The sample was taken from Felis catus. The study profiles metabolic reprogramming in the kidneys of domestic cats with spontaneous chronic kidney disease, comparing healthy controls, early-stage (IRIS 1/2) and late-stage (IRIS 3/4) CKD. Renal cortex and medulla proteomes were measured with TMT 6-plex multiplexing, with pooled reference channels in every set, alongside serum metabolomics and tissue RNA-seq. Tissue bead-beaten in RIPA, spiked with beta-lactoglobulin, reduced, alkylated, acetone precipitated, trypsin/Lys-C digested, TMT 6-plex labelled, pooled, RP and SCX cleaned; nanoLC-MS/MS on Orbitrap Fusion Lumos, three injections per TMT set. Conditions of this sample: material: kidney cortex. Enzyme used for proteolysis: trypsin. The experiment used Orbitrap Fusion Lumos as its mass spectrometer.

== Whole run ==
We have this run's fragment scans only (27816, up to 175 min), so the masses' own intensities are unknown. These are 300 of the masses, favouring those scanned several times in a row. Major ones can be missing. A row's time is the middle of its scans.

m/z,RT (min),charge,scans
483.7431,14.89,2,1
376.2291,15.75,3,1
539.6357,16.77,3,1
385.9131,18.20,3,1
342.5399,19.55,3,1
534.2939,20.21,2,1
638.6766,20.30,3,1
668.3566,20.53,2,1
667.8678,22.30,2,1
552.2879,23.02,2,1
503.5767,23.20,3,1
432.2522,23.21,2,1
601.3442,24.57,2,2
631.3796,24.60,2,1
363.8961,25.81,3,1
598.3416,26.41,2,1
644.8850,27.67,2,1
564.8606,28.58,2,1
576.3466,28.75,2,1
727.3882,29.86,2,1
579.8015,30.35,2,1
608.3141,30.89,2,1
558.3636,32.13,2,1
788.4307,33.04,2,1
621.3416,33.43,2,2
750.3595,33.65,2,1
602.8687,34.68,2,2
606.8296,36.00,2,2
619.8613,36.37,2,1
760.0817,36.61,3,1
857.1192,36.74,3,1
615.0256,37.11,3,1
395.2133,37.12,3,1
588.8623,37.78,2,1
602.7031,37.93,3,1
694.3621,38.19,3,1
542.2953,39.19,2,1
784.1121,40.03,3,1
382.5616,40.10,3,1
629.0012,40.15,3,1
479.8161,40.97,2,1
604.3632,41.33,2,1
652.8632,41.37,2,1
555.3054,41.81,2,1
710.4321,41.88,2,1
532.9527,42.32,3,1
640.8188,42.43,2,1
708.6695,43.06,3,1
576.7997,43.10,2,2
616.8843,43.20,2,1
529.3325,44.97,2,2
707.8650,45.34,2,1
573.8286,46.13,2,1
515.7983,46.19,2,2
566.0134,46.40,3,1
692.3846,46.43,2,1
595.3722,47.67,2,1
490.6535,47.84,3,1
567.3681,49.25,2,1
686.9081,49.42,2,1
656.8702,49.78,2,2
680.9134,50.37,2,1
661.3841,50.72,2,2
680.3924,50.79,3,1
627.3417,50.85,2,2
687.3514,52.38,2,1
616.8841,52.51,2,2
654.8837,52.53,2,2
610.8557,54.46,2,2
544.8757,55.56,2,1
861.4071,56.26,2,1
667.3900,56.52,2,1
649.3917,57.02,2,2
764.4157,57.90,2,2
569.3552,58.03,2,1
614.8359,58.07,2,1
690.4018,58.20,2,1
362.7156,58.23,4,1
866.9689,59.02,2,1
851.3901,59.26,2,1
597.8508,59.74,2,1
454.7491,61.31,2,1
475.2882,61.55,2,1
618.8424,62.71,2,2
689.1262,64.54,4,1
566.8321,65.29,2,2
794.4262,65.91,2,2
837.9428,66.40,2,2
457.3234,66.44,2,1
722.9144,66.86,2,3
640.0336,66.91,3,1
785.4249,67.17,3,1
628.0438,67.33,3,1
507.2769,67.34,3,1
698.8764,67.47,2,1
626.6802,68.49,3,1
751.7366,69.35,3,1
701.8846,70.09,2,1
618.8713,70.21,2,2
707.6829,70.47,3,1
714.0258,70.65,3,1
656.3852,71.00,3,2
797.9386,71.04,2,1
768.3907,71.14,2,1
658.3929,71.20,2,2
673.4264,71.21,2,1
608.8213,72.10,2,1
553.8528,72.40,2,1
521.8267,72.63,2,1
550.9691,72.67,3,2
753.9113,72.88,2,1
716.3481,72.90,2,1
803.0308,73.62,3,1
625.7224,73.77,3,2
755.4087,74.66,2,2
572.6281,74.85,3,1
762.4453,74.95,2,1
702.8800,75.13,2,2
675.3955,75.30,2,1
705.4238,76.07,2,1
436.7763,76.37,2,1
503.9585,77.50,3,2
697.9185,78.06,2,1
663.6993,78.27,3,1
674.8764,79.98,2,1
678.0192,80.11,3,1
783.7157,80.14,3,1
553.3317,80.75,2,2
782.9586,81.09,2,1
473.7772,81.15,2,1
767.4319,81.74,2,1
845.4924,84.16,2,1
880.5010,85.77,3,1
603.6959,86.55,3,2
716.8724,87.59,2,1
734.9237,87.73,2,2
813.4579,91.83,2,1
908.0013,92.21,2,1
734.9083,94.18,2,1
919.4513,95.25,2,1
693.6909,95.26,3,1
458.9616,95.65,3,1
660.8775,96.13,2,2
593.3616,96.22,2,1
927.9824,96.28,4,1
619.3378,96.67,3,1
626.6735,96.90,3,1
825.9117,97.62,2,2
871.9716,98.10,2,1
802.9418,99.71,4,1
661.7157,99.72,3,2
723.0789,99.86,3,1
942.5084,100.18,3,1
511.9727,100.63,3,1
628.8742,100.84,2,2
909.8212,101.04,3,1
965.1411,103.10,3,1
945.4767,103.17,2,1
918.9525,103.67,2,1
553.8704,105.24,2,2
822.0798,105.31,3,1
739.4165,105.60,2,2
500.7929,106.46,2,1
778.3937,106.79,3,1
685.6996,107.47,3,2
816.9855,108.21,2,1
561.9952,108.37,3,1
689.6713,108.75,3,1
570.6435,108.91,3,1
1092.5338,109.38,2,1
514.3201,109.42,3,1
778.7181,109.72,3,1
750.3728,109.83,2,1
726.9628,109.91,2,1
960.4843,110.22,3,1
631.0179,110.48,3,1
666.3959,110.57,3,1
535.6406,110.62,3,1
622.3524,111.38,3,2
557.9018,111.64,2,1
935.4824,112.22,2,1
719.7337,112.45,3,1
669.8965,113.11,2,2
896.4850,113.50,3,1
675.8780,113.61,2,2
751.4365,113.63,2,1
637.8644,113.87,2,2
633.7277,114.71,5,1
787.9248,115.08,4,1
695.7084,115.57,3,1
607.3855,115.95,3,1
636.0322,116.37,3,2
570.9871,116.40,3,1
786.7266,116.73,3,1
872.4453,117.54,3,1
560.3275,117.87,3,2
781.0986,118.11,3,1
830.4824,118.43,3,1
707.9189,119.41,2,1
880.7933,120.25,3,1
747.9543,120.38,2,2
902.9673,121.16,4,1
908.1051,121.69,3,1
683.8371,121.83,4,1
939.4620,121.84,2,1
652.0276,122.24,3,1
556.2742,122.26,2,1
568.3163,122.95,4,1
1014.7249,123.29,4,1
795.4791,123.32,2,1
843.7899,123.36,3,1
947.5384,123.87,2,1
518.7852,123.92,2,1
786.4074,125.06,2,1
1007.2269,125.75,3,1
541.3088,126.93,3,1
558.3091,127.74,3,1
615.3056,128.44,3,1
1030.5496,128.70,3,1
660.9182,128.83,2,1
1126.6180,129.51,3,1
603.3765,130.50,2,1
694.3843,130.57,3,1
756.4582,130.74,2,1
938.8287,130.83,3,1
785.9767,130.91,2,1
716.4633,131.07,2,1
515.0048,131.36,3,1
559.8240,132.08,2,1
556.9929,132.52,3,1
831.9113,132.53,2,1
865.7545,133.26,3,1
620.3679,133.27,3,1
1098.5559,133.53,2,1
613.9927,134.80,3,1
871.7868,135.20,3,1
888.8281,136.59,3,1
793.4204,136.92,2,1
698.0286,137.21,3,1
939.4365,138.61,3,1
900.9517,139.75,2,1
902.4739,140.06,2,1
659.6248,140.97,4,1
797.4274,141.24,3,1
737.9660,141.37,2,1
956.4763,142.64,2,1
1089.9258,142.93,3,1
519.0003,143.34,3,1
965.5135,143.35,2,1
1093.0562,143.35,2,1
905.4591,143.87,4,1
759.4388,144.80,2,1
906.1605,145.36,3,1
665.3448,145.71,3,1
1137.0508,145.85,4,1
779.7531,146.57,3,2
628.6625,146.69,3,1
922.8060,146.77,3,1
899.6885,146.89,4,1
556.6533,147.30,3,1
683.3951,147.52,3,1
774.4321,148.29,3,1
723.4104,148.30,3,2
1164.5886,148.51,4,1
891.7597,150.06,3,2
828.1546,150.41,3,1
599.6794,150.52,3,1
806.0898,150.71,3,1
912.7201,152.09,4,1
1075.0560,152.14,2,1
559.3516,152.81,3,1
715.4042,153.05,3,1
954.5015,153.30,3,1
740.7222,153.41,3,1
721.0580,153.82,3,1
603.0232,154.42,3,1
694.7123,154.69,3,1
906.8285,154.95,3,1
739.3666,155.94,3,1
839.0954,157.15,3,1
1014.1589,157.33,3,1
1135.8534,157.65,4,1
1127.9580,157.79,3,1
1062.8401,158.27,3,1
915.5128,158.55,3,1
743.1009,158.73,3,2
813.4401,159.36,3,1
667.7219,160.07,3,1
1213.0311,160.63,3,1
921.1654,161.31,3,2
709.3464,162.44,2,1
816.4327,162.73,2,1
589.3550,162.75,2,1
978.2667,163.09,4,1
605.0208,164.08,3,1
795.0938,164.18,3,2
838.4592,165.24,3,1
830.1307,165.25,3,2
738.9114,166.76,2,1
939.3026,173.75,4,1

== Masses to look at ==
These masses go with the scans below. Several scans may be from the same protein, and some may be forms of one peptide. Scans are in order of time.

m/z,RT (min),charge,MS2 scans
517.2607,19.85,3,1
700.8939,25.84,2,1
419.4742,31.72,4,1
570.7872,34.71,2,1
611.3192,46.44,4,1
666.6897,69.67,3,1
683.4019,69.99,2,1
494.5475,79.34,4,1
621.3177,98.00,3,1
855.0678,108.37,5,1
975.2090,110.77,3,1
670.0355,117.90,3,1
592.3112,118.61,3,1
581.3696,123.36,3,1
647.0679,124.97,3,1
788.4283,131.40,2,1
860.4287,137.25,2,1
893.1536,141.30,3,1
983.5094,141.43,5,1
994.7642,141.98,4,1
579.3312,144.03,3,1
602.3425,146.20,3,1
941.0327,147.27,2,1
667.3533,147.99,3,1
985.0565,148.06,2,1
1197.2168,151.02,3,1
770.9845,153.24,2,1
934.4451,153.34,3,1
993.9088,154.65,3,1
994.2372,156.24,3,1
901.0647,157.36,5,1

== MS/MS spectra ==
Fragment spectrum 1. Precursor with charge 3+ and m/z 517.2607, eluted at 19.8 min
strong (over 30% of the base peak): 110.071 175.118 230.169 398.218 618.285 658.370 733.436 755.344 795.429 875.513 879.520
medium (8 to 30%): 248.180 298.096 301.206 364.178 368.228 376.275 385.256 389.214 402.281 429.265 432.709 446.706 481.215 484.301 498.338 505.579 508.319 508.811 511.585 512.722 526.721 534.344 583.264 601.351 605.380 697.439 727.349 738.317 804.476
Shortlist: {"[+229.1629]-C[+57.0215]NNHHC[+57.0215]IPLR": "99%"}
Protein: EGF-like domain-containing protein (LRP2, A0ABI8A380)
Labelled peaks: y1 = 175.118 | y3 = 385.256 | y4 = 498.338 | y5 = 658.370 | y6 = 795.429 | y6(2+) = 398.218 | b3 = 618.285 | b4 = 755.344 | b5(2+) = 446.706 | b6(2+) = 526.721 | b7(2+) = 583.264 | y3-NH3 = 368.228 | b4-NH3 = 738.317 | a4 = 727.349 | parent-NH3(3+) = 511.585 | internal HC[+57.0215] = 298.096 | H immonium = 110.071 | intact tag = 230.169

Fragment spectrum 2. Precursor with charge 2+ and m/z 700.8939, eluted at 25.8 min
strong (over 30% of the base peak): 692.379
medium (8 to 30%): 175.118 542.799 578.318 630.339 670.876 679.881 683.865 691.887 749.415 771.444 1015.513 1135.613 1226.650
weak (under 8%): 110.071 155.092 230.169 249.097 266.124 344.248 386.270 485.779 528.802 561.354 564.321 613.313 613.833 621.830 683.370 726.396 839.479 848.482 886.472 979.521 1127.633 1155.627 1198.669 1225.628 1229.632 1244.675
Shortlist: {"[+229.1629]-REDLLNNAAR": "99%"}
Protein: 4-aminobutyrate aminotransferase, mitochondrial (ABAT, A0ABI7WQ92)
Labelled peaks: y1 = 175.118 | y7 = 771.444 | y8 = 886.472 | y9 = 1015.513 | b1 = 386.270 | b3 = 630.339 | b6(2+) = 485.779 | b7(2+) = 542.799 | b8 = 1155.627 | b8(2+) = 578.318 | b9(2+) = 613.833 | b3-NH3 = 613.313 | b4-NH3 = 726.396 | b5-NH3 = 839.479 | a8 = 1127.633 | parent-H2O(2+) = 691.887 | parent-NH3(2+) = 692.379 | intact tag = 230.169

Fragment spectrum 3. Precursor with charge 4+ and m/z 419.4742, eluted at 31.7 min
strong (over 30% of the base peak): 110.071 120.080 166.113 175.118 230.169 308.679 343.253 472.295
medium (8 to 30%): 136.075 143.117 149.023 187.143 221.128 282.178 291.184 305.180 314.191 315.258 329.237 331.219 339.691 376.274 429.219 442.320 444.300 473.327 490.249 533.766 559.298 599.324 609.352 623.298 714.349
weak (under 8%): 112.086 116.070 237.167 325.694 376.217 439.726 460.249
Shortlist: {"[+229.1629]-IEHSTFDGLDRR": "99%"}
Protein: EGF-like domain-containing protein (LRP2, A0ABI8A380)
Labelled peaks: y1 = 175.118 | y2 = 331.219 | y2(2+) = 166.113 | y5(2+) = 308.679 | y7(2+) = 439.726 | y8(2+) = 490.249 | y9(2+) = 533.766 | b1 = 343.253 | b2 = 472.295 | b3 = 609.352 | b3(2+) = 305.180 | y2-NH3 = 314.191 | y3-NH3 = 429.219 | y5-NH3 = 599.324 | y6-NH3 = 714.349 | b4-H2O(2+) = 339.691 | a1 = 315.258 | a2 = 444.300 | H immonium = 110.071 | R-NH3 immonium = 112.086 | F immonium = 120.080 | intact tag = 230.169

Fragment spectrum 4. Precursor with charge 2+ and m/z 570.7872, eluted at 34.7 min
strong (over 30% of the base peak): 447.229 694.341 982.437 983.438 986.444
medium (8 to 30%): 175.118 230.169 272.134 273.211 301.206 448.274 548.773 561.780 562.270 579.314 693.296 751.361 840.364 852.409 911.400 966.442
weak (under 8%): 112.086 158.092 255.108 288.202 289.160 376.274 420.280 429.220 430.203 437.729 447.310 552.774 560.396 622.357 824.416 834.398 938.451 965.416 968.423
Shortlist: {"[+229.1629]-AFMDGTNR": "99%"}
Protein: EGF-like domain-containing protein (LRP2, A0ABI8A380)
Labelled peaks: y1 = 175.118 | y2 = 289.160 | y4 = 447.229 | y6 = 693.296 | y7 = 840.364 | b1 = 301.206 | b2 = 448.274 | b3 = 579.314 | b4 = 694.341 | b5 = 751.361 | b6 = 852.409 | y1-NH3 = 158.092 | y2-NH3 = 272.134 | y4-H2O = 429.220 | y4-NH3 = 430.203 | b6-H2O = 834.398 | a1 = 273.211 | a2 = 420.280 | a6 = 824.416 | parent-H2O(2+) = 561.780 | parent-NH3(2+) = 562.270 | R-NH3 immonium = 112.086 | intact tag = 230.169

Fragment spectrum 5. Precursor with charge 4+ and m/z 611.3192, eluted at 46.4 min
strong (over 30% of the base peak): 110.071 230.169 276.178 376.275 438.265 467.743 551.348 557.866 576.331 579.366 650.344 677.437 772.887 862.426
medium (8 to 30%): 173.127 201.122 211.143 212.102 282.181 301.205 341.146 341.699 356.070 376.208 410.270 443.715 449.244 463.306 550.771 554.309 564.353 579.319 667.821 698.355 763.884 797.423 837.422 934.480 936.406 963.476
Shortlist: {"[+229.1629]-AHLMSQPLAYHTPDC[+57.0215]NK[+229.1629] isolated at M+1": "99%"}
Protein: Betaine--homocysteine S-methyltransferase 1 (BHMT, A0ABI7YFE4)
Labelled peaks: y1 = 376.275 | y3 = 650.344 | y5 = 862.426 | y6 = 963.476 | y7(2+) = 550.771 | y9(2+) = 667.821 | y11(2+) = 772.887 | b1 = 301.205 | b2 = 438.265 | b3 = 551.348 | b3(2+) = 276.178 | b4(2+) = 341.699 | b6(2+) = 449.244 | b8(2+) = 554.309 | y11-H2O(2+) = 763.884 | b5-H2O(2+) = 376.208 | a2 = 410.270 | internal PL = 211.143 | internal PLA = 282.181 | H immonium = 110.071 | intact tag = 230.169

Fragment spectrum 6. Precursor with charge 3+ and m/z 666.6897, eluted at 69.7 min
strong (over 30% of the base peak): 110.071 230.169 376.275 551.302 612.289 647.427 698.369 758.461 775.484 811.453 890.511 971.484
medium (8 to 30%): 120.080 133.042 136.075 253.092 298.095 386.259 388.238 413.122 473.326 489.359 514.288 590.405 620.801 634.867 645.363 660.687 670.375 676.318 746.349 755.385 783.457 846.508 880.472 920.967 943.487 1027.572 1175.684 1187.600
Shortlist: {"[+229.1629]-ASYFIC[+57.0215]HDQGTIK[+229.1629]": "99%"}
Protein: Phosphoglucomutase 2 (PGM2, A0ABI7YVM4)
Labelled peaks: y1 = 376.275 | y2 = 489.359 | y3 = 590.405 | y4 = 647.427 | y5 = 775.484 | y6 = 890.511 | y7 = 1027.572 | y7(2+) = 514.288 | y8 = 1187.600 | b2 = 388.238 | b3 = 551.302 | b4 = 698.369 | b5 = 811.453 | b6 = 971.484 | b8(2+) = 612.289 | b9(2+) = 676.318 | y5-NH3 = 758.461 | b11-H2O(2+) = 746.349 | a4 = 670.375 | a5 = 783.457 | a6 = 943.487 | parent-H2O(3+) = 660.687 | internal HD = 253.092 | internal C[+57.0215]H = 298.095 | internal C[+57.0215]HD = 413.122 | H immonium = 110.071 | F immonium = 120.080 | C(cam) immonium = 133.042 | Y immonium = 136.075 | intact tag = 230.169

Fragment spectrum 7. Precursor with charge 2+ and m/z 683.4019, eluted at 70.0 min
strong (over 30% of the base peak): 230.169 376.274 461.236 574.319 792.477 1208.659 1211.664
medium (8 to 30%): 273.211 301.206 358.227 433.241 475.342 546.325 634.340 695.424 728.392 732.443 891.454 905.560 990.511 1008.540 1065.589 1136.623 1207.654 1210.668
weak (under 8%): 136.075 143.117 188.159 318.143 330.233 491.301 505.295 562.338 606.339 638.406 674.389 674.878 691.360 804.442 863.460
Shortlist: {"[+229.1629]-AC[+57.0215]LPGYVK[+229.1629]": "99%"}
Protein: EGF-like domain-containing protein (LRP2, A0ABI8A380)
Labelled peaks: y1 = 376.274 | y2 = 475.342 | y3 = 638.406 | y4 = 695.424 | y5 = 792.477 | y6 = 905.560 | y7 = 1065.589 | b1 = 301.206 | b2 = 461.236 | b3 = 574.319 | b5 = 728.392 | b6 = 891.454 | a1 = 273.211 | a2 = 433.241 | a3 = 546.325 | a6 = 863.460 | parent-H2O(2+) = 674.389 | internal PGY = 318.143 | Y immonium = 136.075 | intact tag = 230.169

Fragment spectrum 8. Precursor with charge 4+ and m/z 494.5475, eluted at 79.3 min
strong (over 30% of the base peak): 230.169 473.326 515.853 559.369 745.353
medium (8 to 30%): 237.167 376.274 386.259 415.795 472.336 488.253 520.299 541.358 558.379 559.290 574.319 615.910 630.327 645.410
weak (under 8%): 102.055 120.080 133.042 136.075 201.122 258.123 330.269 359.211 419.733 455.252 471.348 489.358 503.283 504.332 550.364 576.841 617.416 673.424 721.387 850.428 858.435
Shortlist: {"[+229.1629]-EEAADLSSLK[+229.1629]PK[+229.1629]": "99%"}
Protein: Peroxiredoxin-like 2A (PRXL2A, A0ABI7Z931)
Labelled peaks: y1 = 376.274 | y2 = 473.326 | y2(2+) = 237.167 | y3(2+) = 415.795 | y4(2+) = 472.336 | y5(2+) = 515.853 | y6(2+) = 559.369 | y7(2+) = 615.910 | y8(2+) = 673.424 | b1 = 359.211 | b2 = 488.253 | b3 = 559.290 | b4 = 630.327 | b5 = 745.353 | b6 = 858.435 | y6-H2O(2+) = 550.364 | internal LS = 201.122 | internal LK[+229.1629] = 471.348 | internal SLK[+229.1629] = 558.379 | internal SSLK[+229.1629] = 645.410 | E immonium = 102.055 | intact tag = 230.169

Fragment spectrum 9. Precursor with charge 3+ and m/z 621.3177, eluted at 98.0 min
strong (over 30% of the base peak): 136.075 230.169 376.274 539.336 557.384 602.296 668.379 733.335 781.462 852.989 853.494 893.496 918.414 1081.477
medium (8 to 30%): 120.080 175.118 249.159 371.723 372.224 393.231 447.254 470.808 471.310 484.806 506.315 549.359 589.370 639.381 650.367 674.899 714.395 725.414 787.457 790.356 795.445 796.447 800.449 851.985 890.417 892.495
Shortlist: {"[+229.1629]-EENMGQYIEYK[+229.1629]": "99%"}
Protein: 15-hydroxyprostaglandin dehydrogenase [NAD(+)] (HIBADH, A0ABI7WT88)
Labelled peaks: y1 = 376.274 | y2 = 539.336 | y3 = 668.379 | y4 = 781.462 | b3 = 602.296 | b4 = 733.335 | b5 = 790.356 | b6 = 918.414 | b7 = 1081.477 | y3-H2O = 650.367 | a6 = 890.417 | Y immonium = 136.075 | intact tag = 230.169

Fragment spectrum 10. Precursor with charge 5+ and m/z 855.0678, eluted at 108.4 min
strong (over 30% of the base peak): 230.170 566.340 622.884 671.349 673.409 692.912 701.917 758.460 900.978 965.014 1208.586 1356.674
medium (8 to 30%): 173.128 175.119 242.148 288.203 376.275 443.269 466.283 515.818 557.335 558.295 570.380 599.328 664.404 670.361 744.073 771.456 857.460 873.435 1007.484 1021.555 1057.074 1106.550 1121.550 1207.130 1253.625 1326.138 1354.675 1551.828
Shortlist: {"[+229.1629]-K[+229.1629]ATDGVTLTGINQTGDQALQSK[+229.1629]PSSDLSVPSNPTR": "90%"}
Protein: Protein kinase C and casein kinase substrate in neurons 2 (PACSIN2, A0ABI7Y6R8)
Labelled peaks: y1 = 175.119 | y6 = 671.349 | y13 = 1356.674 | y15(2+) = 900.978 | y16(2+) = 965.014 | y17(2+) = 1021.555 | y18(2+) = 1057.074 | y21(2+) = 1207.130 | b5(2+) = 466.283 | b6(2+) = 515.818 | b7(2+) = 566.340 | b8(2+) = 622.884 | b9(2+) = 673.409 | b10(2+) = 701.917 | b11(2+) = 758.460 | b7-H2O(2+) = 557.335 | b9-H2O(2+) = 664.404 | b10-H2O(2+) = 692.912 | internal LQ = 242.148 | intact tag = 230.170

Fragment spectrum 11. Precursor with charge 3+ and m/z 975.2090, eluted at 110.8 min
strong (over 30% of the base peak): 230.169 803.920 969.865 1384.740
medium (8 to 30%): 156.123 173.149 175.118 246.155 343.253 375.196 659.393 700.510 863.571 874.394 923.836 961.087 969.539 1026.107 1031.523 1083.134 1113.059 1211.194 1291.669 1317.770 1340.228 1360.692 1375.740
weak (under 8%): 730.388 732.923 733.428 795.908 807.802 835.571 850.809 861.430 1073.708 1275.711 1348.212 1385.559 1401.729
Shortlist: {"[+229.1629]-LK[+229.1629]YPLEDFVK[+229.1629]ENQQEEAR": "99%"}
Protein: 4-aminobutyrate aminotransferase, mitochondrial (ABAT, A0ABI7WQ92)
Labelled peaks: y1 = 175.118 | y2 = 246.155 | y3 = 375.196 | y7 = 874.394 | y9 = 1360.692 | y10(2+) = 730.388 | y11(2+) = 803.920 | y12(2+) = 861.430 | b1 = 343.253 | b2 = 700.510 | b3 = 863.571 | b5 = 1073.708 | b7 = 1317.770 | b7(2+) = 659.393 | b8(2+) = 732.923 | b10(2+) = 961.087 | a3 = 835.571 | intact tag = 230.169 | b8(2+) M+1 = 733.428

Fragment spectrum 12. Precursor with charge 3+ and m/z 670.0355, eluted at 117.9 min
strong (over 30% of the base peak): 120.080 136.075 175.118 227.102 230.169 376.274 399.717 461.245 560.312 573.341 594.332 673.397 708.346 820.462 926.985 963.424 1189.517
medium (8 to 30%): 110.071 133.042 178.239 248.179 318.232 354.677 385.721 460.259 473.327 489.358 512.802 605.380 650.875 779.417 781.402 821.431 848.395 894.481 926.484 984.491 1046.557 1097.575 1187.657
Shortlist: {"[+229.1629]-GPREEIIYLPC[+57.0215]IYR": "99%"}
Protein: Methanethiol oxidase (SELENBP1, A0ABI7Z859)
Labelled peaks: y1 = 175.118 | y5 = 708.346 | y5(2+) = 354.677 | y6 = 821.431 | y7 = 984.491 | y8 = 1097.575 | b5(2+) = 399.717 | b7(2+) = 512.802 | b8 = 1187.657 | b8(2+) = 594.332 | b9(2+) = 650.875 | b11(2+) = 779.417 | b5-NH3 = 781.402 | b6-NH3 = 894.481 | C(cam) immonium = 133.042 | Y immonium = 136.075 | intact tag = 230.169

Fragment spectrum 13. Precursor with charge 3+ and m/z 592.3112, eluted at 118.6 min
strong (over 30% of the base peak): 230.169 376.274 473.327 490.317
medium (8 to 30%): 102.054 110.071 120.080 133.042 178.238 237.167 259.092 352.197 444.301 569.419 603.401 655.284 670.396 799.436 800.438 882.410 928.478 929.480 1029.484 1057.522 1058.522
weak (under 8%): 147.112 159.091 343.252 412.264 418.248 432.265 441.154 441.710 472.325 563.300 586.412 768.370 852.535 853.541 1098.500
Shortlist: {"TIHMGDLNFC[+57.0215]LPK[+229.1629]": "99%"}
Protein: EGF-like domain-containing protein (LRP2, A0ABI8A380)
Labelled peaks: y1 = 376.274 | y2 = 473.327 | y2(2+) = 237.167 | y3 = 586.412 | b3 = 352.197 | b6 = 655.284 | b7 = 768.370 | b8 = 882.410 | b8(2+) = 441.710 | b9 = 1029.484 | internal HMGD = 441.154 | H immonium = 110.071 | F immonium = 120.080 | C(cam) immonium = 133.042 | intact tag = 230.169

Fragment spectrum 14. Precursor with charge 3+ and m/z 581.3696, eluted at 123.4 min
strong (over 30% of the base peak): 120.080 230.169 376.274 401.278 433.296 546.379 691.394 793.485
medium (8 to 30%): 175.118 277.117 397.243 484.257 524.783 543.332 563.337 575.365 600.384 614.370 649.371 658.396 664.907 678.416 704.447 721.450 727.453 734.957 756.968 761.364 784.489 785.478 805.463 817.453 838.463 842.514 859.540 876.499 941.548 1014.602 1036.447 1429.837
Shortlist: {"[+229.1629]-ALEALVDK[+229.1629]GLVR": "99%"}
Protein: Aldo-keto reductase family 1 member A1 (AKR1A1, A0ABI8A0B5)
Labelled peaks: y1 = 175.118 | y5(2+) = 401.278 | y9(2+) = 600.384 | y10(2+) = 664.907 | y11(2+) = 721.450 | b3 = 543.332 | b4 = 614.370 | b5 = 727.453 | b7 = 941.548 | b9(2+) = 678.416 | b10(2+) = 734.957 | b11(2+) = 784.489 | parent-H2O(3+) = 575.365 | intact tag = 230.169

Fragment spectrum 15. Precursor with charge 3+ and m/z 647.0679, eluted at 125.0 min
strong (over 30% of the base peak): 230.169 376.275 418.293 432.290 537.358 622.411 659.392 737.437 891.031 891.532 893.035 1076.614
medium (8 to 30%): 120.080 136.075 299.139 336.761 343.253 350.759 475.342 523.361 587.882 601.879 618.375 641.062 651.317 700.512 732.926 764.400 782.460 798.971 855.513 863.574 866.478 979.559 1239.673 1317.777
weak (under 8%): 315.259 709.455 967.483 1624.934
Against scan 11, this peptide measures about 984.42 Da lighter. Shared peaks include scan 11's b1, b2, b3, b7, b7(2+) and b8(2+). Moved by the same mass: scan 11's y9 to 376.275 (y1 here).
Shortlist: {"[+229.1629]-LK[+229.1629]YPLEDFVK[+229.1629]": "99%"}
Protein: 4-aminobutyrate aminotransferase, mitochondrial (ABAT, A0ABI7WQ92)
Labelled peaks: y1 = 376.275 | y2 = 475.342 | y3 = 622.411 | y4 = 737.437 | y5 = 866.478 | y6 = 979.559 | y7 = 1076.614 | y8 = 1239.673 | y9(2+) = 798.971 | b1 = 343.253 | b2 = 700.512 | b2(2+) = 350.759 | b3 = 863.574 | b3(2+) = 432.290 | b5(2+) = 537.358 | b6(2+) = 601.879 | b7 = 1317.777 | b7(2+) = 659.392 | b8(2+) = 732.926 | b9(2+) = 782.460 | a1 = 315.259 | parent-H2O(3+) = 641.062 | internal K[+229.1629]YP = 618.375 | F immonium = 120.080 | Y immonium = 136.075 | intact tag = 230.169

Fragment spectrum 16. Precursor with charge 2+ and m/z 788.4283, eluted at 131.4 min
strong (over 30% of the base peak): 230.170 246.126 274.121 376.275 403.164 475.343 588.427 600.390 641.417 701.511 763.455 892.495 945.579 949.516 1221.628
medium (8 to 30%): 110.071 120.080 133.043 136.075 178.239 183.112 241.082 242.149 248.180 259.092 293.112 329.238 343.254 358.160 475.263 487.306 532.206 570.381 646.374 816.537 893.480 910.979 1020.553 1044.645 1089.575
Shortlist: {"C[+57.0215]LEEVEDLIVK[+229.1629]": "99%"}
Protein: 4-aminobutyrate aminotransferase, mitochondrial (ABAT, A0ABI7WQ92)
Labelled peaks: y1 = 376.275 | y2 = 475.343 | y3 = 588.427 | y4 = 701.511 | y5 = 816.537 | y6 = 945.579 | y7 = 1044.645 | b2 = 274.121 | b3 = 403.164 | b4 = 532.206 | a1 = 133.043 | a2 = 246.126 | internal EE-H2O = 241.082 | internal EE = 259.092 | internal EEV = 358.160 | intact tag = 230.170

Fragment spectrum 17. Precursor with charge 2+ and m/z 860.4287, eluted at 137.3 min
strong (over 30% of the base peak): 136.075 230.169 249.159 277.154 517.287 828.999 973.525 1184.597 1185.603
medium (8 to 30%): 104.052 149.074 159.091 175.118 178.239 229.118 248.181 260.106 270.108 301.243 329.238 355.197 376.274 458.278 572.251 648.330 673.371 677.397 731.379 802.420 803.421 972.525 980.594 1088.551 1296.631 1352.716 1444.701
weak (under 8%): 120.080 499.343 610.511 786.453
Shortlist: {"YIMQPDGLAVDWVGR": "99%"}
Protein: EGF-like domain-containing protein (LRP2, A0ABI8A380)
Labelled peaks: y1 = 175.118 | y4 = 517.287 | y6 = 731.379 | y7 = 802.420 | y9 = 972.525 | y11 = 1184.597 | b2 = 277.154 | b10 = 1088.551 | y12-NH3(2+) = 648.330 | a2 = 249.159 | internal MQ = 260.106 | internal PDG = 270.108 | M immonium = 104.052 | Y immonium = 136.075 | W immonium = 159.091 | y7 M+1 = 803.421

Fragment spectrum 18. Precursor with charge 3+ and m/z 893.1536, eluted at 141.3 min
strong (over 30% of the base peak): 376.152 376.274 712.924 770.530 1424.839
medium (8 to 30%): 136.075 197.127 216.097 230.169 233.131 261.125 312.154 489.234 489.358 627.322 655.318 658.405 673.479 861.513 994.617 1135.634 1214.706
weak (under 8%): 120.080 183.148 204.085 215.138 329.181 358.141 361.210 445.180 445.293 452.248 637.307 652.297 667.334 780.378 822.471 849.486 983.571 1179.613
Shortlist: {"M[+15.9949]LDLYSQISSVPIGYSHPALLK[+229.1629]": "99%"}
Protein: 4-aminobutyrate aminotransferase, mitochondrial (ABAT, A0ABI7WQ92)
Labelled peaks: y1 = 376.274 | y2 = 489.358 | y4 = 673.479 | y5 = 770.530 | y7 = 994.617 | y9 = 1214.706 | y11 = 1424.839 | y11(2+) = 712.924 | y14(2+) = 849.486 | b2 = 261.125 | b3 = 376.152 | b4 = 489.234 | b5 = 652.297 | b2-CH4SO = 197.127 | b3-CH4SO = 312.154 | b3-H2O = 358.141 | a2 = 233.131 | internal SQ = 216.097 | internal SQI = 329.181 | internal GYSH = 445.180 | internal PIGYSH = 655.318 | Y immonium = 136.075 | intact tag = 230.169

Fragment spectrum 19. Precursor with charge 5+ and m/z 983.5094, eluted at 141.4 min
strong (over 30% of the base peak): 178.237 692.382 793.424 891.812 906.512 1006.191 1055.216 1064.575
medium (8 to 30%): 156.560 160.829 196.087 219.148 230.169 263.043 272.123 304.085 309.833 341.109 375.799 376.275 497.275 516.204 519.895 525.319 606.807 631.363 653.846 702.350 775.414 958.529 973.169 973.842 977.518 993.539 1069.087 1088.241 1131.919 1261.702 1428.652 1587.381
Shortlist: {"[+229.1629]-FTVDTISAGQGDVMVFVEDPEGNK[+229.1629]EEAQVTPDSDK[+229.1629]NK[+229.1629]": "90%"}
Protein: Calponin-homology (CH) domain-containing protein (FLNB, A0ABI7YC43)
Labelled peaks: y1 = 376.275 | y5(2+) = 525.319 | y7 = 1261.702 | y7(2+) = 631.363 | y18(3+) = 891.812 | y20(3+) = 973.169 | y21(3+) = 1006.191 | y22(3+) = 1055.216 | y23(3+) = 1088.241 | y24(3+) = 1131.919 | b4 = 692.382 | b5 = 793.424 | b6 = 906.512 | b7 = 993.539 | b8 = 1064.575 | b5-H2O = 775.414 | internal GDV = 272.123 | intact tag = 230.169

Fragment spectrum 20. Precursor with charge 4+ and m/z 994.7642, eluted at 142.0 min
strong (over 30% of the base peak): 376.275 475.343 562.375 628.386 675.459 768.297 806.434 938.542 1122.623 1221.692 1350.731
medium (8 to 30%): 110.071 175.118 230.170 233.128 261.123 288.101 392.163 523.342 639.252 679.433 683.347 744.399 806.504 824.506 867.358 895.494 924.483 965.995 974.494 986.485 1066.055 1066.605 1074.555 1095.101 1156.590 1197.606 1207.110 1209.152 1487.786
Shortlist: {"[+229.1629]-GLVEPVNIVDNGDGTHTVTYTPSQEGPYMISVK[+229.1629]": "90%"}
Protein: Calponin-homology (CH) domain-containing protein (FLNB, A0ABI7YC43)
Labelled peaks: y1 = 376.275 | y2 = 475.343 | y3 = 562.375 | y4 = 675.459 | y5 = 806.504 | y7 = 1066.605 | b4 = 628.386 | b6 = 824.506 | b7 = 938.542 | b17(2+) = 974.494 | b19(2+) = 1074.555 | b17-NH3(2+) = 965.995 | b21-H2O(2+) = 1197.606 | internal PY-CO = 233.128 | internal PY = 261.123 | internal PYM = 392.163 | H immonium = 110.071 | intact tag = 230.170

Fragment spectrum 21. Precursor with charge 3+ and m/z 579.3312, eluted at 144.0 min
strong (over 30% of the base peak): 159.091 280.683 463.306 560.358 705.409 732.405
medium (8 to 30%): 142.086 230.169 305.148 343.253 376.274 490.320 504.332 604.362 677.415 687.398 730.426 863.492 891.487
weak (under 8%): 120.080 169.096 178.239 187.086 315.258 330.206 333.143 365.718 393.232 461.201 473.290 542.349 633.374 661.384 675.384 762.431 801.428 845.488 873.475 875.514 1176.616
Shortlist: {"[+229.1629]-IFNTWLGDPSK[+229.1629]": "99%"}
Protein: 4-aminobutyrate aminotransferase, mitochondrial (ABAT, A0ABI7WQ92)
Labelled peaks: y1 = 376.274 | y2 = 463.306 | y3 = 560.358 | y3(2+) = 280.683 | y4 = 675.384 | y5 = 732.405 | y6 = 845.488 | b1 = 343.253 | b2 = 490.320 | b3 = 604.362 | b4 = 705.409 | b5 = 891.487 | b8 = 1176.616 | y3-H2O = 542.349 | b4-H2O = 687.398 | b5-H2O = 873.475 | a1 = 315.258 | a4 = 677.415 | a5 = 863.492 | F immonium = 120.080 | W immonium = 159.091 | intact tag = 230.169

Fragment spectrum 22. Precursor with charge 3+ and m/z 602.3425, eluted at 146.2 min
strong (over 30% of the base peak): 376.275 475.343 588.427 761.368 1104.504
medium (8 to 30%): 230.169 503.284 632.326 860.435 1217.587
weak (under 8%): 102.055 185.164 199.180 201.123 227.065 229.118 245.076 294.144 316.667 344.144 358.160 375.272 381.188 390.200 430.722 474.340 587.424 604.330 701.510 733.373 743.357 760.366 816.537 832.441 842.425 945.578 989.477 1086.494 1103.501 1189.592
Relative to scan 16, the neutral mass is about 229.16 Da heavier. The peaks in common include scan 16's y1, y2, y3, y4, y5 and y6. Shifted by that mass: scan 16's b2 to 503.284, b3 to 632.326, b4 to 761.368.
Shortlist: {"[+229.1629]-C[+57.0215]LEEVEDLIVK[+229.1629]": "99%"}
Protein: 4-aminobutyrate aminotransferase, mitochondrial (ABAT, A0ABI7WQ92)
Labelled peaks: y1 = 376.275 | y2 = 475.343 | y3 = 588.427 | y4 = 701.510 | y5 = 816.537 | y6 = 945.578 | b1 = 390.200 | b2 = 503.284 | b3 = 632.326 | b4 = 761.368 | b5 = 860.435 | b6 = 989.477 | b7 = 1104.504 | b8 = 1217.587 | b4-H2O = 743.357 | b5-H2O = 842.425 | b7-H2O = 1086.494 | a3 = 604.330 | a4 = 733.373 | a5 = 832.441 | a8 = 1189.592 | internal EV-CO = 201.123 | internal ED-H2O = 227.065 | internal EV = 229.118 | internal ED = 245.076 | internal VED = 344.144 | internal EEV = 358.160 | E immonium = 102.055 | intact tag = 230.169

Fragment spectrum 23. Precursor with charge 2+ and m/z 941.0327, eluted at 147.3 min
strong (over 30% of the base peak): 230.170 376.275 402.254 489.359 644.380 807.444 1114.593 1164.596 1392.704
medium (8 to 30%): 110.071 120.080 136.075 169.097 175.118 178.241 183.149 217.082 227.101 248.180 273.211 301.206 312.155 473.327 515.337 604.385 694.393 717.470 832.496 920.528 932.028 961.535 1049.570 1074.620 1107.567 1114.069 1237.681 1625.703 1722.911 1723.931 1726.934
Shortlist: {"[+229.1629]-ATLEYLEDIDLK[+229.1629]": "99%"}
Protein: Peroxiredoxin-like 2A (PRXL2A, A0ABI7Z931)
Labelled peaks: y1 = 376.275 | y2 = 489.359 | y3 = 604.385 | y4 = 717.470 | y5 = 832.496 | y6 = 961.535 | y7 = 1074.620 | y8 = 1237.681 | b1 = 301.206 | b2 = 402.254 | b3 = 515.337 | b4 = 644.380 | b5 = 807.444 | b6 = 920.528 | b7 = 1049.570 | b8 = 1164.596 | b10 = 1392.704 | a1 = 273.211 | parent-H2O(2+) = 932.028 | Y immonium = 136.075 | intact tag = 230.170

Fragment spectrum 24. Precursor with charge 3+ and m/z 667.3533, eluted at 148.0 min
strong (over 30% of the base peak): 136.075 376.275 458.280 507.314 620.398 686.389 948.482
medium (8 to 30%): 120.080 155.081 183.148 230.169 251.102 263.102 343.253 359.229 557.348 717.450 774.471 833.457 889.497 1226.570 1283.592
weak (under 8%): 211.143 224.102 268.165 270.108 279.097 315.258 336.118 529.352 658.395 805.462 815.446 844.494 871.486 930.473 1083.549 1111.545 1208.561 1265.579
Shortlist: {"[+229.1629]-IDVEFDYDGPLMK[+229.1629]": "99%"}
Protein: 4-aminobutyrate aminotransferase, mitochondrial (ABAT, A0ABI7WQ92)
Labelled peaks: y1 = 376.275 | y2 = 507.314 | y3 = 620.398 | y4 = 717.450 | y4(2+) = 359.229 | y5 = 774.471 | y6 = 889.497 | b1 = 343.253 | b2 = 458.280 | b3 = 557.348 | b4 = 686.389 | b5 = 833.457 | b6 = 948.482 | b7 = 1111.545 | b8 = 1226.570 | b9 = 1283.592 | y6-H2O = 871.486 | b5-H2O = 815.446 | b6-H2O = 930.473 | b8-H2O = 1208.561 | b9-H2O = 1265.579 | a1 = 315.258 | a3 = 529.352 | a4 = 658.395 | a5 = 805.462 | a7 = 1083.549 | internal GP = 155.081 | internal PL-CO = 183.148 | internal PL = 211.143 | internal DY-CO = 251.102 | internal FD = 263.102 | internal GPL = 268.165 | internal DGP = 270.108 | internal DY = 279.097 | internal YDG = 336.118 | F immonium = 120.080 | Y immonium = 136.075 | intact tag = 230.169

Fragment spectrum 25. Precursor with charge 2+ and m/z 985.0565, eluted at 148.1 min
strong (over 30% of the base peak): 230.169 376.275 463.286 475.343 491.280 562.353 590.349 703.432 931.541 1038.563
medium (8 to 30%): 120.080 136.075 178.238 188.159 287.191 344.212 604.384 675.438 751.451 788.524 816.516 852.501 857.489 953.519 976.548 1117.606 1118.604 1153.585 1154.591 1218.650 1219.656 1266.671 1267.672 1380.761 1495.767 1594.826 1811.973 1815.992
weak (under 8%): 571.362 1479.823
Shortlist: {"[+229.1629]-GGFVLLDGETFEVK[+229.1629]": "99%"}
Protein: Methanethiol oxidase (SELENBP1, A0ABI7Z859)
Labelled peaks: y1 = 376.275 | y2 = 475.343 | y3 = 604.384 | y4 = 751.451 | y5 = 852.501 | y7 = 1038.563 | y8 = 1153.585 | y9 = 1266.671 | b1 = 287.191 | b2 = 344.212 | b3 = 491.280 | b4 = 590.349 | b5 = 703.432 | b6 = 816.516 | b7 = 931.541 | b9 = 1117.606 | b10 = 1218.650 | a3 = 463.286 | a4 = 562.353 | a5 = 675.438 | a6 = 788.524 | parent-NH3(2+) = 976.548 | F immonium = 120.080 | intact tag = 230.169 | y8 M+1 = 1154.591 | b10 M+1 = 1219.656

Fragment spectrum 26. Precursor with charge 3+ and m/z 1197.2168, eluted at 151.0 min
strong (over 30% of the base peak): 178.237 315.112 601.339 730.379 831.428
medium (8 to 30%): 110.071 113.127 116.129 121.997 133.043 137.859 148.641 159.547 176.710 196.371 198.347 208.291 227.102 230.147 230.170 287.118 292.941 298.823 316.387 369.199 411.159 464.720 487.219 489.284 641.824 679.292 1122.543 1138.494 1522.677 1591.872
Shortlist: {"[+229.1629]-EELETC[+57.0215]M[+15.9949]INQAPGC[+57.0215]PEYSILSFMGAFHGR": "60%"}
Protein: 4-aminobutyrate aminotransferase, mitochondrial (ABAT, A0ABI7WQ92), if the peptide is right
Labelled peaks: y3 = 369.199 | y10 = 1122.543 | b3 = 601.339 | b4 = 730.379 | b5 = 831.428 | b7 = 1138.494 | internal PGC[+57.0215] = 315.112 | H immonium = 110.071 | C(cam) immonium = 133.043 | intact tag = 230.170

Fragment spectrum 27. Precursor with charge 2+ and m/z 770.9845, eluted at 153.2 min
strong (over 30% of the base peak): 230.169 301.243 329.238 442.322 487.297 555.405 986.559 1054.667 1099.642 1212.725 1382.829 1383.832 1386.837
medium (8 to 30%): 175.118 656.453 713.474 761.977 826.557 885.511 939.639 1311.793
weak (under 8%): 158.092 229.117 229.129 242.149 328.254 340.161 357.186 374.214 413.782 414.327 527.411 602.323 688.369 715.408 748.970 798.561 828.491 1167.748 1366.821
Shortlist: {"[+229.1629]-VLLTGLLDLQAR": "99%"}
Protein: 4-aminobutyrate aminotransferase, mitochondrial (ABAT, A0ABI7WQ92)
Labelled peaks: y1 = 175.118 | y3 = 374.214 | y4 = 487.297 | y5 = 602.323 | y6 = 715.408 | y7 = 828.491 | y8 = 885.511 | y9 = 986.559 | y10 = 1099.642 | y11 = 1212.725 | b1 = 329.238 | b2 = 442.322 | b3 = 555.405 | b4 = 656.453 | b5 = 713.474 | b6 = 826.557 | b7 = 939.639 | b8 = 1054.667 | b9 = 1167.748 | y1-NH3 = 158.092 | y2-NH3 = 229.129 | y3-NH3 = 357.186 | a1 = 301.243 | a2 = 414.327 | a3 = 527.411 | a6 = 798.561 | parent-H2O(2+) = 761.977 | internal LD = 229.117 | internal LQ = 242.149 | intact tag = 230.169

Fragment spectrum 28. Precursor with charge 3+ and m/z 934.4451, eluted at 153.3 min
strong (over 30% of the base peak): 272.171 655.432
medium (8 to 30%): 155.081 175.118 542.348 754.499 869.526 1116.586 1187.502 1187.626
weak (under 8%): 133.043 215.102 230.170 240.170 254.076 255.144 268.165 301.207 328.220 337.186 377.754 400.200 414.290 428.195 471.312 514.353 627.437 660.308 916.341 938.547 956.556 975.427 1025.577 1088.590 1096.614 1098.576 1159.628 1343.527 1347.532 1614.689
Shortlist: {"[+229.1629]-ALGALVDSC[+57.0215]APGLC[+57.0215]PDWESWDPR": "99%"}
Protein: Calponin-homology (CH) domain-containing protein (FLNB, A0ABI7YC43)
Labelled peaks: y1 = 175.118 | y2 = 272.171 | y5 = 660.308 | y7 = 975.427 | y9 = 1187.502 | y10 = 1347.532 | y13 = 1614.689 | b1 = 301.207 | b2 = 414.290 | b3 = 471.312 | b4 = 542.348 | b5 = 655.432 | b6 = 754.499 | b7 = 869.526 | b8 = 956.556 | b9 = 1116.586 | b10 = 1187.626 | y2-NH3 = 255.144 | b8-H2O = 938.547 | b9-H2O = 1098.576 | a4 = 514.353 | a5 = 627.437 | a9 = 1088.590 | a10 = 1159.628 | internal PG = 155.081 | internal VD = 215.102 | internal PGL = 268.165 | internal PGLC[+57.0215] = 428.195 | C(cam) immonium = 133.043 | intact tag = 230.170

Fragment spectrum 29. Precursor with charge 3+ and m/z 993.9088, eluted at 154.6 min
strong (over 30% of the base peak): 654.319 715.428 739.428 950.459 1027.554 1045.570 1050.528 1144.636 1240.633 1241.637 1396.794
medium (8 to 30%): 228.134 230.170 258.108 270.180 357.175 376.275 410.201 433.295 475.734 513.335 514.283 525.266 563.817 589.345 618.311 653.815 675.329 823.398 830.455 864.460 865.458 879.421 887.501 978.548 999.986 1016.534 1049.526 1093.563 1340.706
Shortlist: {"[+229.1629]-TLITNDGTVLGVGIPVGITVDPANGK[+229.1629]": "90%"}
Protein: EGF-like domain-containing protein (LRP2, A0ABI8A380)
Labelled peaks: y1 = 376.275 | y2 = 433.295 | y5 = 715.428 | y6 = 830.455 | y12 = 1396.794 | b6 = 887.501 | b8 = 1045.570 | b9 = 1144.636 | y9-NH3(2+) = 563.817 | b8-H2O = 1027.554 | internal VLG = 270.180 | intact tag = 230.170

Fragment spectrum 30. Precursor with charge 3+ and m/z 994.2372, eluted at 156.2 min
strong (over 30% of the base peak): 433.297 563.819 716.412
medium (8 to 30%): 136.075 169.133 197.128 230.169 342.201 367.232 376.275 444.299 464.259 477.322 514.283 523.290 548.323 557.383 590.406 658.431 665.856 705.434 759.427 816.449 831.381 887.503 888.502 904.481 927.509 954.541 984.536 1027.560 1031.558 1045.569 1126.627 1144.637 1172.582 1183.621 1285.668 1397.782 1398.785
Against scan 29, the neutral mass is about 0.99 Da heavier. The peaks in common include that scan's b6, b8, b9, y1 and y2. Moved by the same mass: that scan's y5 to 716.412, y12 to 1397.782.
Shortlist: {"[+229.1629]-TLITNDGTVLGVGIPVGITVDPAN[+0.9840]GK[+229.1629]": "90%"}
Protein: EGF-like domain-containing protein (LRP2, A0ABI8A380)
Labelled peaks: y1 = 376.275 | y2 = 433.297 | y3 = 548.323 | y5 = 716.412 | y8 = 1031.558 | y12 = 1397.782 | b2 = 444.299 | b3 = 557.383 | b4 = 658.431 | b6 = 887.503 | b8 = 1045.569 | b9 = 1144.637 | y9-H2O(2+) = 563.819 | b8-H2O = 1027.560 | b9-H2O = 1126.627 | internal PV-CO = 169.133 | internal PV = 197.128 | internal VGIP = 367.232 | intact tag = 230.169 | y12 M+1 = 1398.785

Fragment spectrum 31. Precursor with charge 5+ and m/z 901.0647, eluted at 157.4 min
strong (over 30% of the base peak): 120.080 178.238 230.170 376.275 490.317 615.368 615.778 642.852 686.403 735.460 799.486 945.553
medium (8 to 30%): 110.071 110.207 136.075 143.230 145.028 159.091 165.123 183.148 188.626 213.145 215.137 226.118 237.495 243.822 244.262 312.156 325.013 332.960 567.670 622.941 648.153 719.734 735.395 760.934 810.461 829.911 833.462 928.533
Shortlist: {"[+229.1629]-GISQAIEENLEPWPQAWDDSLLN[+0.9840]GSPLLHDPSASINK[+229.1629]": "55%"}
Protein: Phosphoglucomutase 2 (PGM2, A0ABI7YVM4), if the peptide is right
Labelled peaks: y1 = 376.275 | y2 = 490.317 | y7 = 945.553 | y12(2+) = 760.934 | b4 = 615.368 | b5 = 686.403 | b6 = 799.486 | b7 = 928.533 | H immonium = 110.071 | W immonium = 159.091 | intact tag = 230.170

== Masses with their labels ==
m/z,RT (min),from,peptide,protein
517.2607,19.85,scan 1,[+229.1629]-C[+57.0215]NNHHC[+57.0215]IPLR,LRP2
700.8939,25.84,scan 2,[+229.1629]-REDLLNNAAR,ABAT
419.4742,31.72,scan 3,[+229.1629]-IEHSTFDGLDRR,LRP2
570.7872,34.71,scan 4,[+229.1629]-AFMDGTNR,LRP2
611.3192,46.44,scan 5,[+229.1629]-AHLMSQPLAYHTPDC[+57.0215]NK[+229.1629] isolated at M+1,BHMT
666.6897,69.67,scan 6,[+229.1629]-ASYFIC[+57.0215]HDQGTIK[+229.1629],PGM2
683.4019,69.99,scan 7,[+229.1629]-AC[+57.0215]LPGYVK[+229.1629],LRP2
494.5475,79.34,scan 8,[+229.1629]-EEAADLSSLK[+229.1629]PK[+229.1629],PRXL2A
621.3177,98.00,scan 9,[+229.1629]-EENMGQYIEYK[+229.1629],HIBADH
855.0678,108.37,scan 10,[+229.1629]-K[+229.1629]ATDGVTLTGINQTGDQALQSK[+229.1629]PSSDLSVPSNPTR,PACSIN2
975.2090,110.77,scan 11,[+229.1629]-LK[+229.1629]YPLEDFVK[+229.1629]ENQQEEAR,ABAT
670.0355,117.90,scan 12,[+229.1629]-GPREEIIYLPC[+57.0215]IYR,SELENBP1
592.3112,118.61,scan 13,TIHMGDLNFC[+57.0215]LPK[+229.1629],LRP2
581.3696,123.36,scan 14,[+229.1629]-ALEALVDK[+229.1629]GLVR,AKR1A1
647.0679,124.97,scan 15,[+229.1629]-LK[+229.1629]YPLEDFVK[+229.1629],ABAT
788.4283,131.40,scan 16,C[+57.0215]LEEVEDLIVK[+229.1629],ABAT
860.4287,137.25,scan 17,YIMQPDGLAVDWVGR,LRP2
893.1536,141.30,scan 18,M[+15.9949]LDLYSQISSVPIGYSHPALLK[+229.1629],ABAT
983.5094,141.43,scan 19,[+229.1629]-FTVDTISAGQGDVMVFVEDPEGNK[+229.1629]EEAQVTPDSDK[+229.1629]NK[+229.1629],FLNB
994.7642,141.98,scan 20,[+229.1629]-GLVEPVNIVDNGDGTHTVTYTPSQEGPYMISVK[+229.1629],FLNB
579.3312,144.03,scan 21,[+229.1629]-IFNTWLGDPSK[+229.1629],ABAT
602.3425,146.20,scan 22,[+229.1629]-C[+57.0215]LEEVEDLIVK[+229.1629],ABAT
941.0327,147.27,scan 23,[+229.1629]-ATLEYLEDIDLK[+229.1629],PRXL2A
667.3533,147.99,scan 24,[+229.1629]-IDVEFDYDGPLMK[+229.1629],ABAT
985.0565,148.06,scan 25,[+229.1629]-GGFVLLDGETFEVK[+229.1629],SELENBP1
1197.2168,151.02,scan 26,[+229.1629]-EELETC[+57.0215]M[+15.9949]INQAPGC[+57.0215]PEYSILSFMGAFHGR (uncertain),"ABAT, if the peptide is right"
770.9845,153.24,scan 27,[+229.1629]-VLLTGLLDLQAR,ABAT
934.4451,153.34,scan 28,[+229.1629]-ALGALVDSC[+57.0215]APGLC[+57.0215]PDWESWDPR,FLNB
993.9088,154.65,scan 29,[+229.1629]-TLITNDGTVLGVGIPVGITVDPANGK[+229.1629],LRP2
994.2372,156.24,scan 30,[+229.1629]-TLITNDGTVLGVGIPVGITVDPAN[+0.9840]GK[+229.1629],LRP2
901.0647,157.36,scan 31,[+229.1629]-GISQAIEENLEPWPQAWDDSLLN[+0.9840]GSPLLHDPSASINK[+229.1629] (uncertain),"PGM2, if the peptide is right"

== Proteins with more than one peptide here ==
- Scans 1, 3, 4, 7, 13, 17, 29 and 30: 7 peptides of EGF-like domain-containing protein (LRP2, A0ABI8A380). These scans cover residues 539-546, 892-903, 1862-1887, 2821-2828, 3499-3511, 3725-3734 and 4138-4152 of its 4651 residues.
- Scans 2, 11, 15, 16, 18, 21, 22, 24 and 27: 8 peptides of 4-aminobutyrate aminotransferase, mitochondrial (ABAT, A0ABI7WQ92). These scans cover residues 35-47, 93-114, 251-279, 378-388, 401-410 and 414-425 of its 500 residues. Scan 26 may belong here too.
- Scans 8 and 23: 2 peptides of Peroxiredoxin-like 2A (PRXL2A, A0ABI7Z931). These scans cover residues 98-109 and 144-155 of its 283 residues.
- Scans 12 and 25: 2 peptides of Methanethiol oxidase (SELENBP1, A0ABI7Z859). These scans cover residues 30-43 and 170-183 of its 481 residues.
- Scans 19, 20 and 28: 3 peptides of Calponin-homology (CH) domain-containing protein (FLNB, A0ABI7YC43). These scans cover residues 170-192, 277-313 and 1495-1527 of its 2633 residues.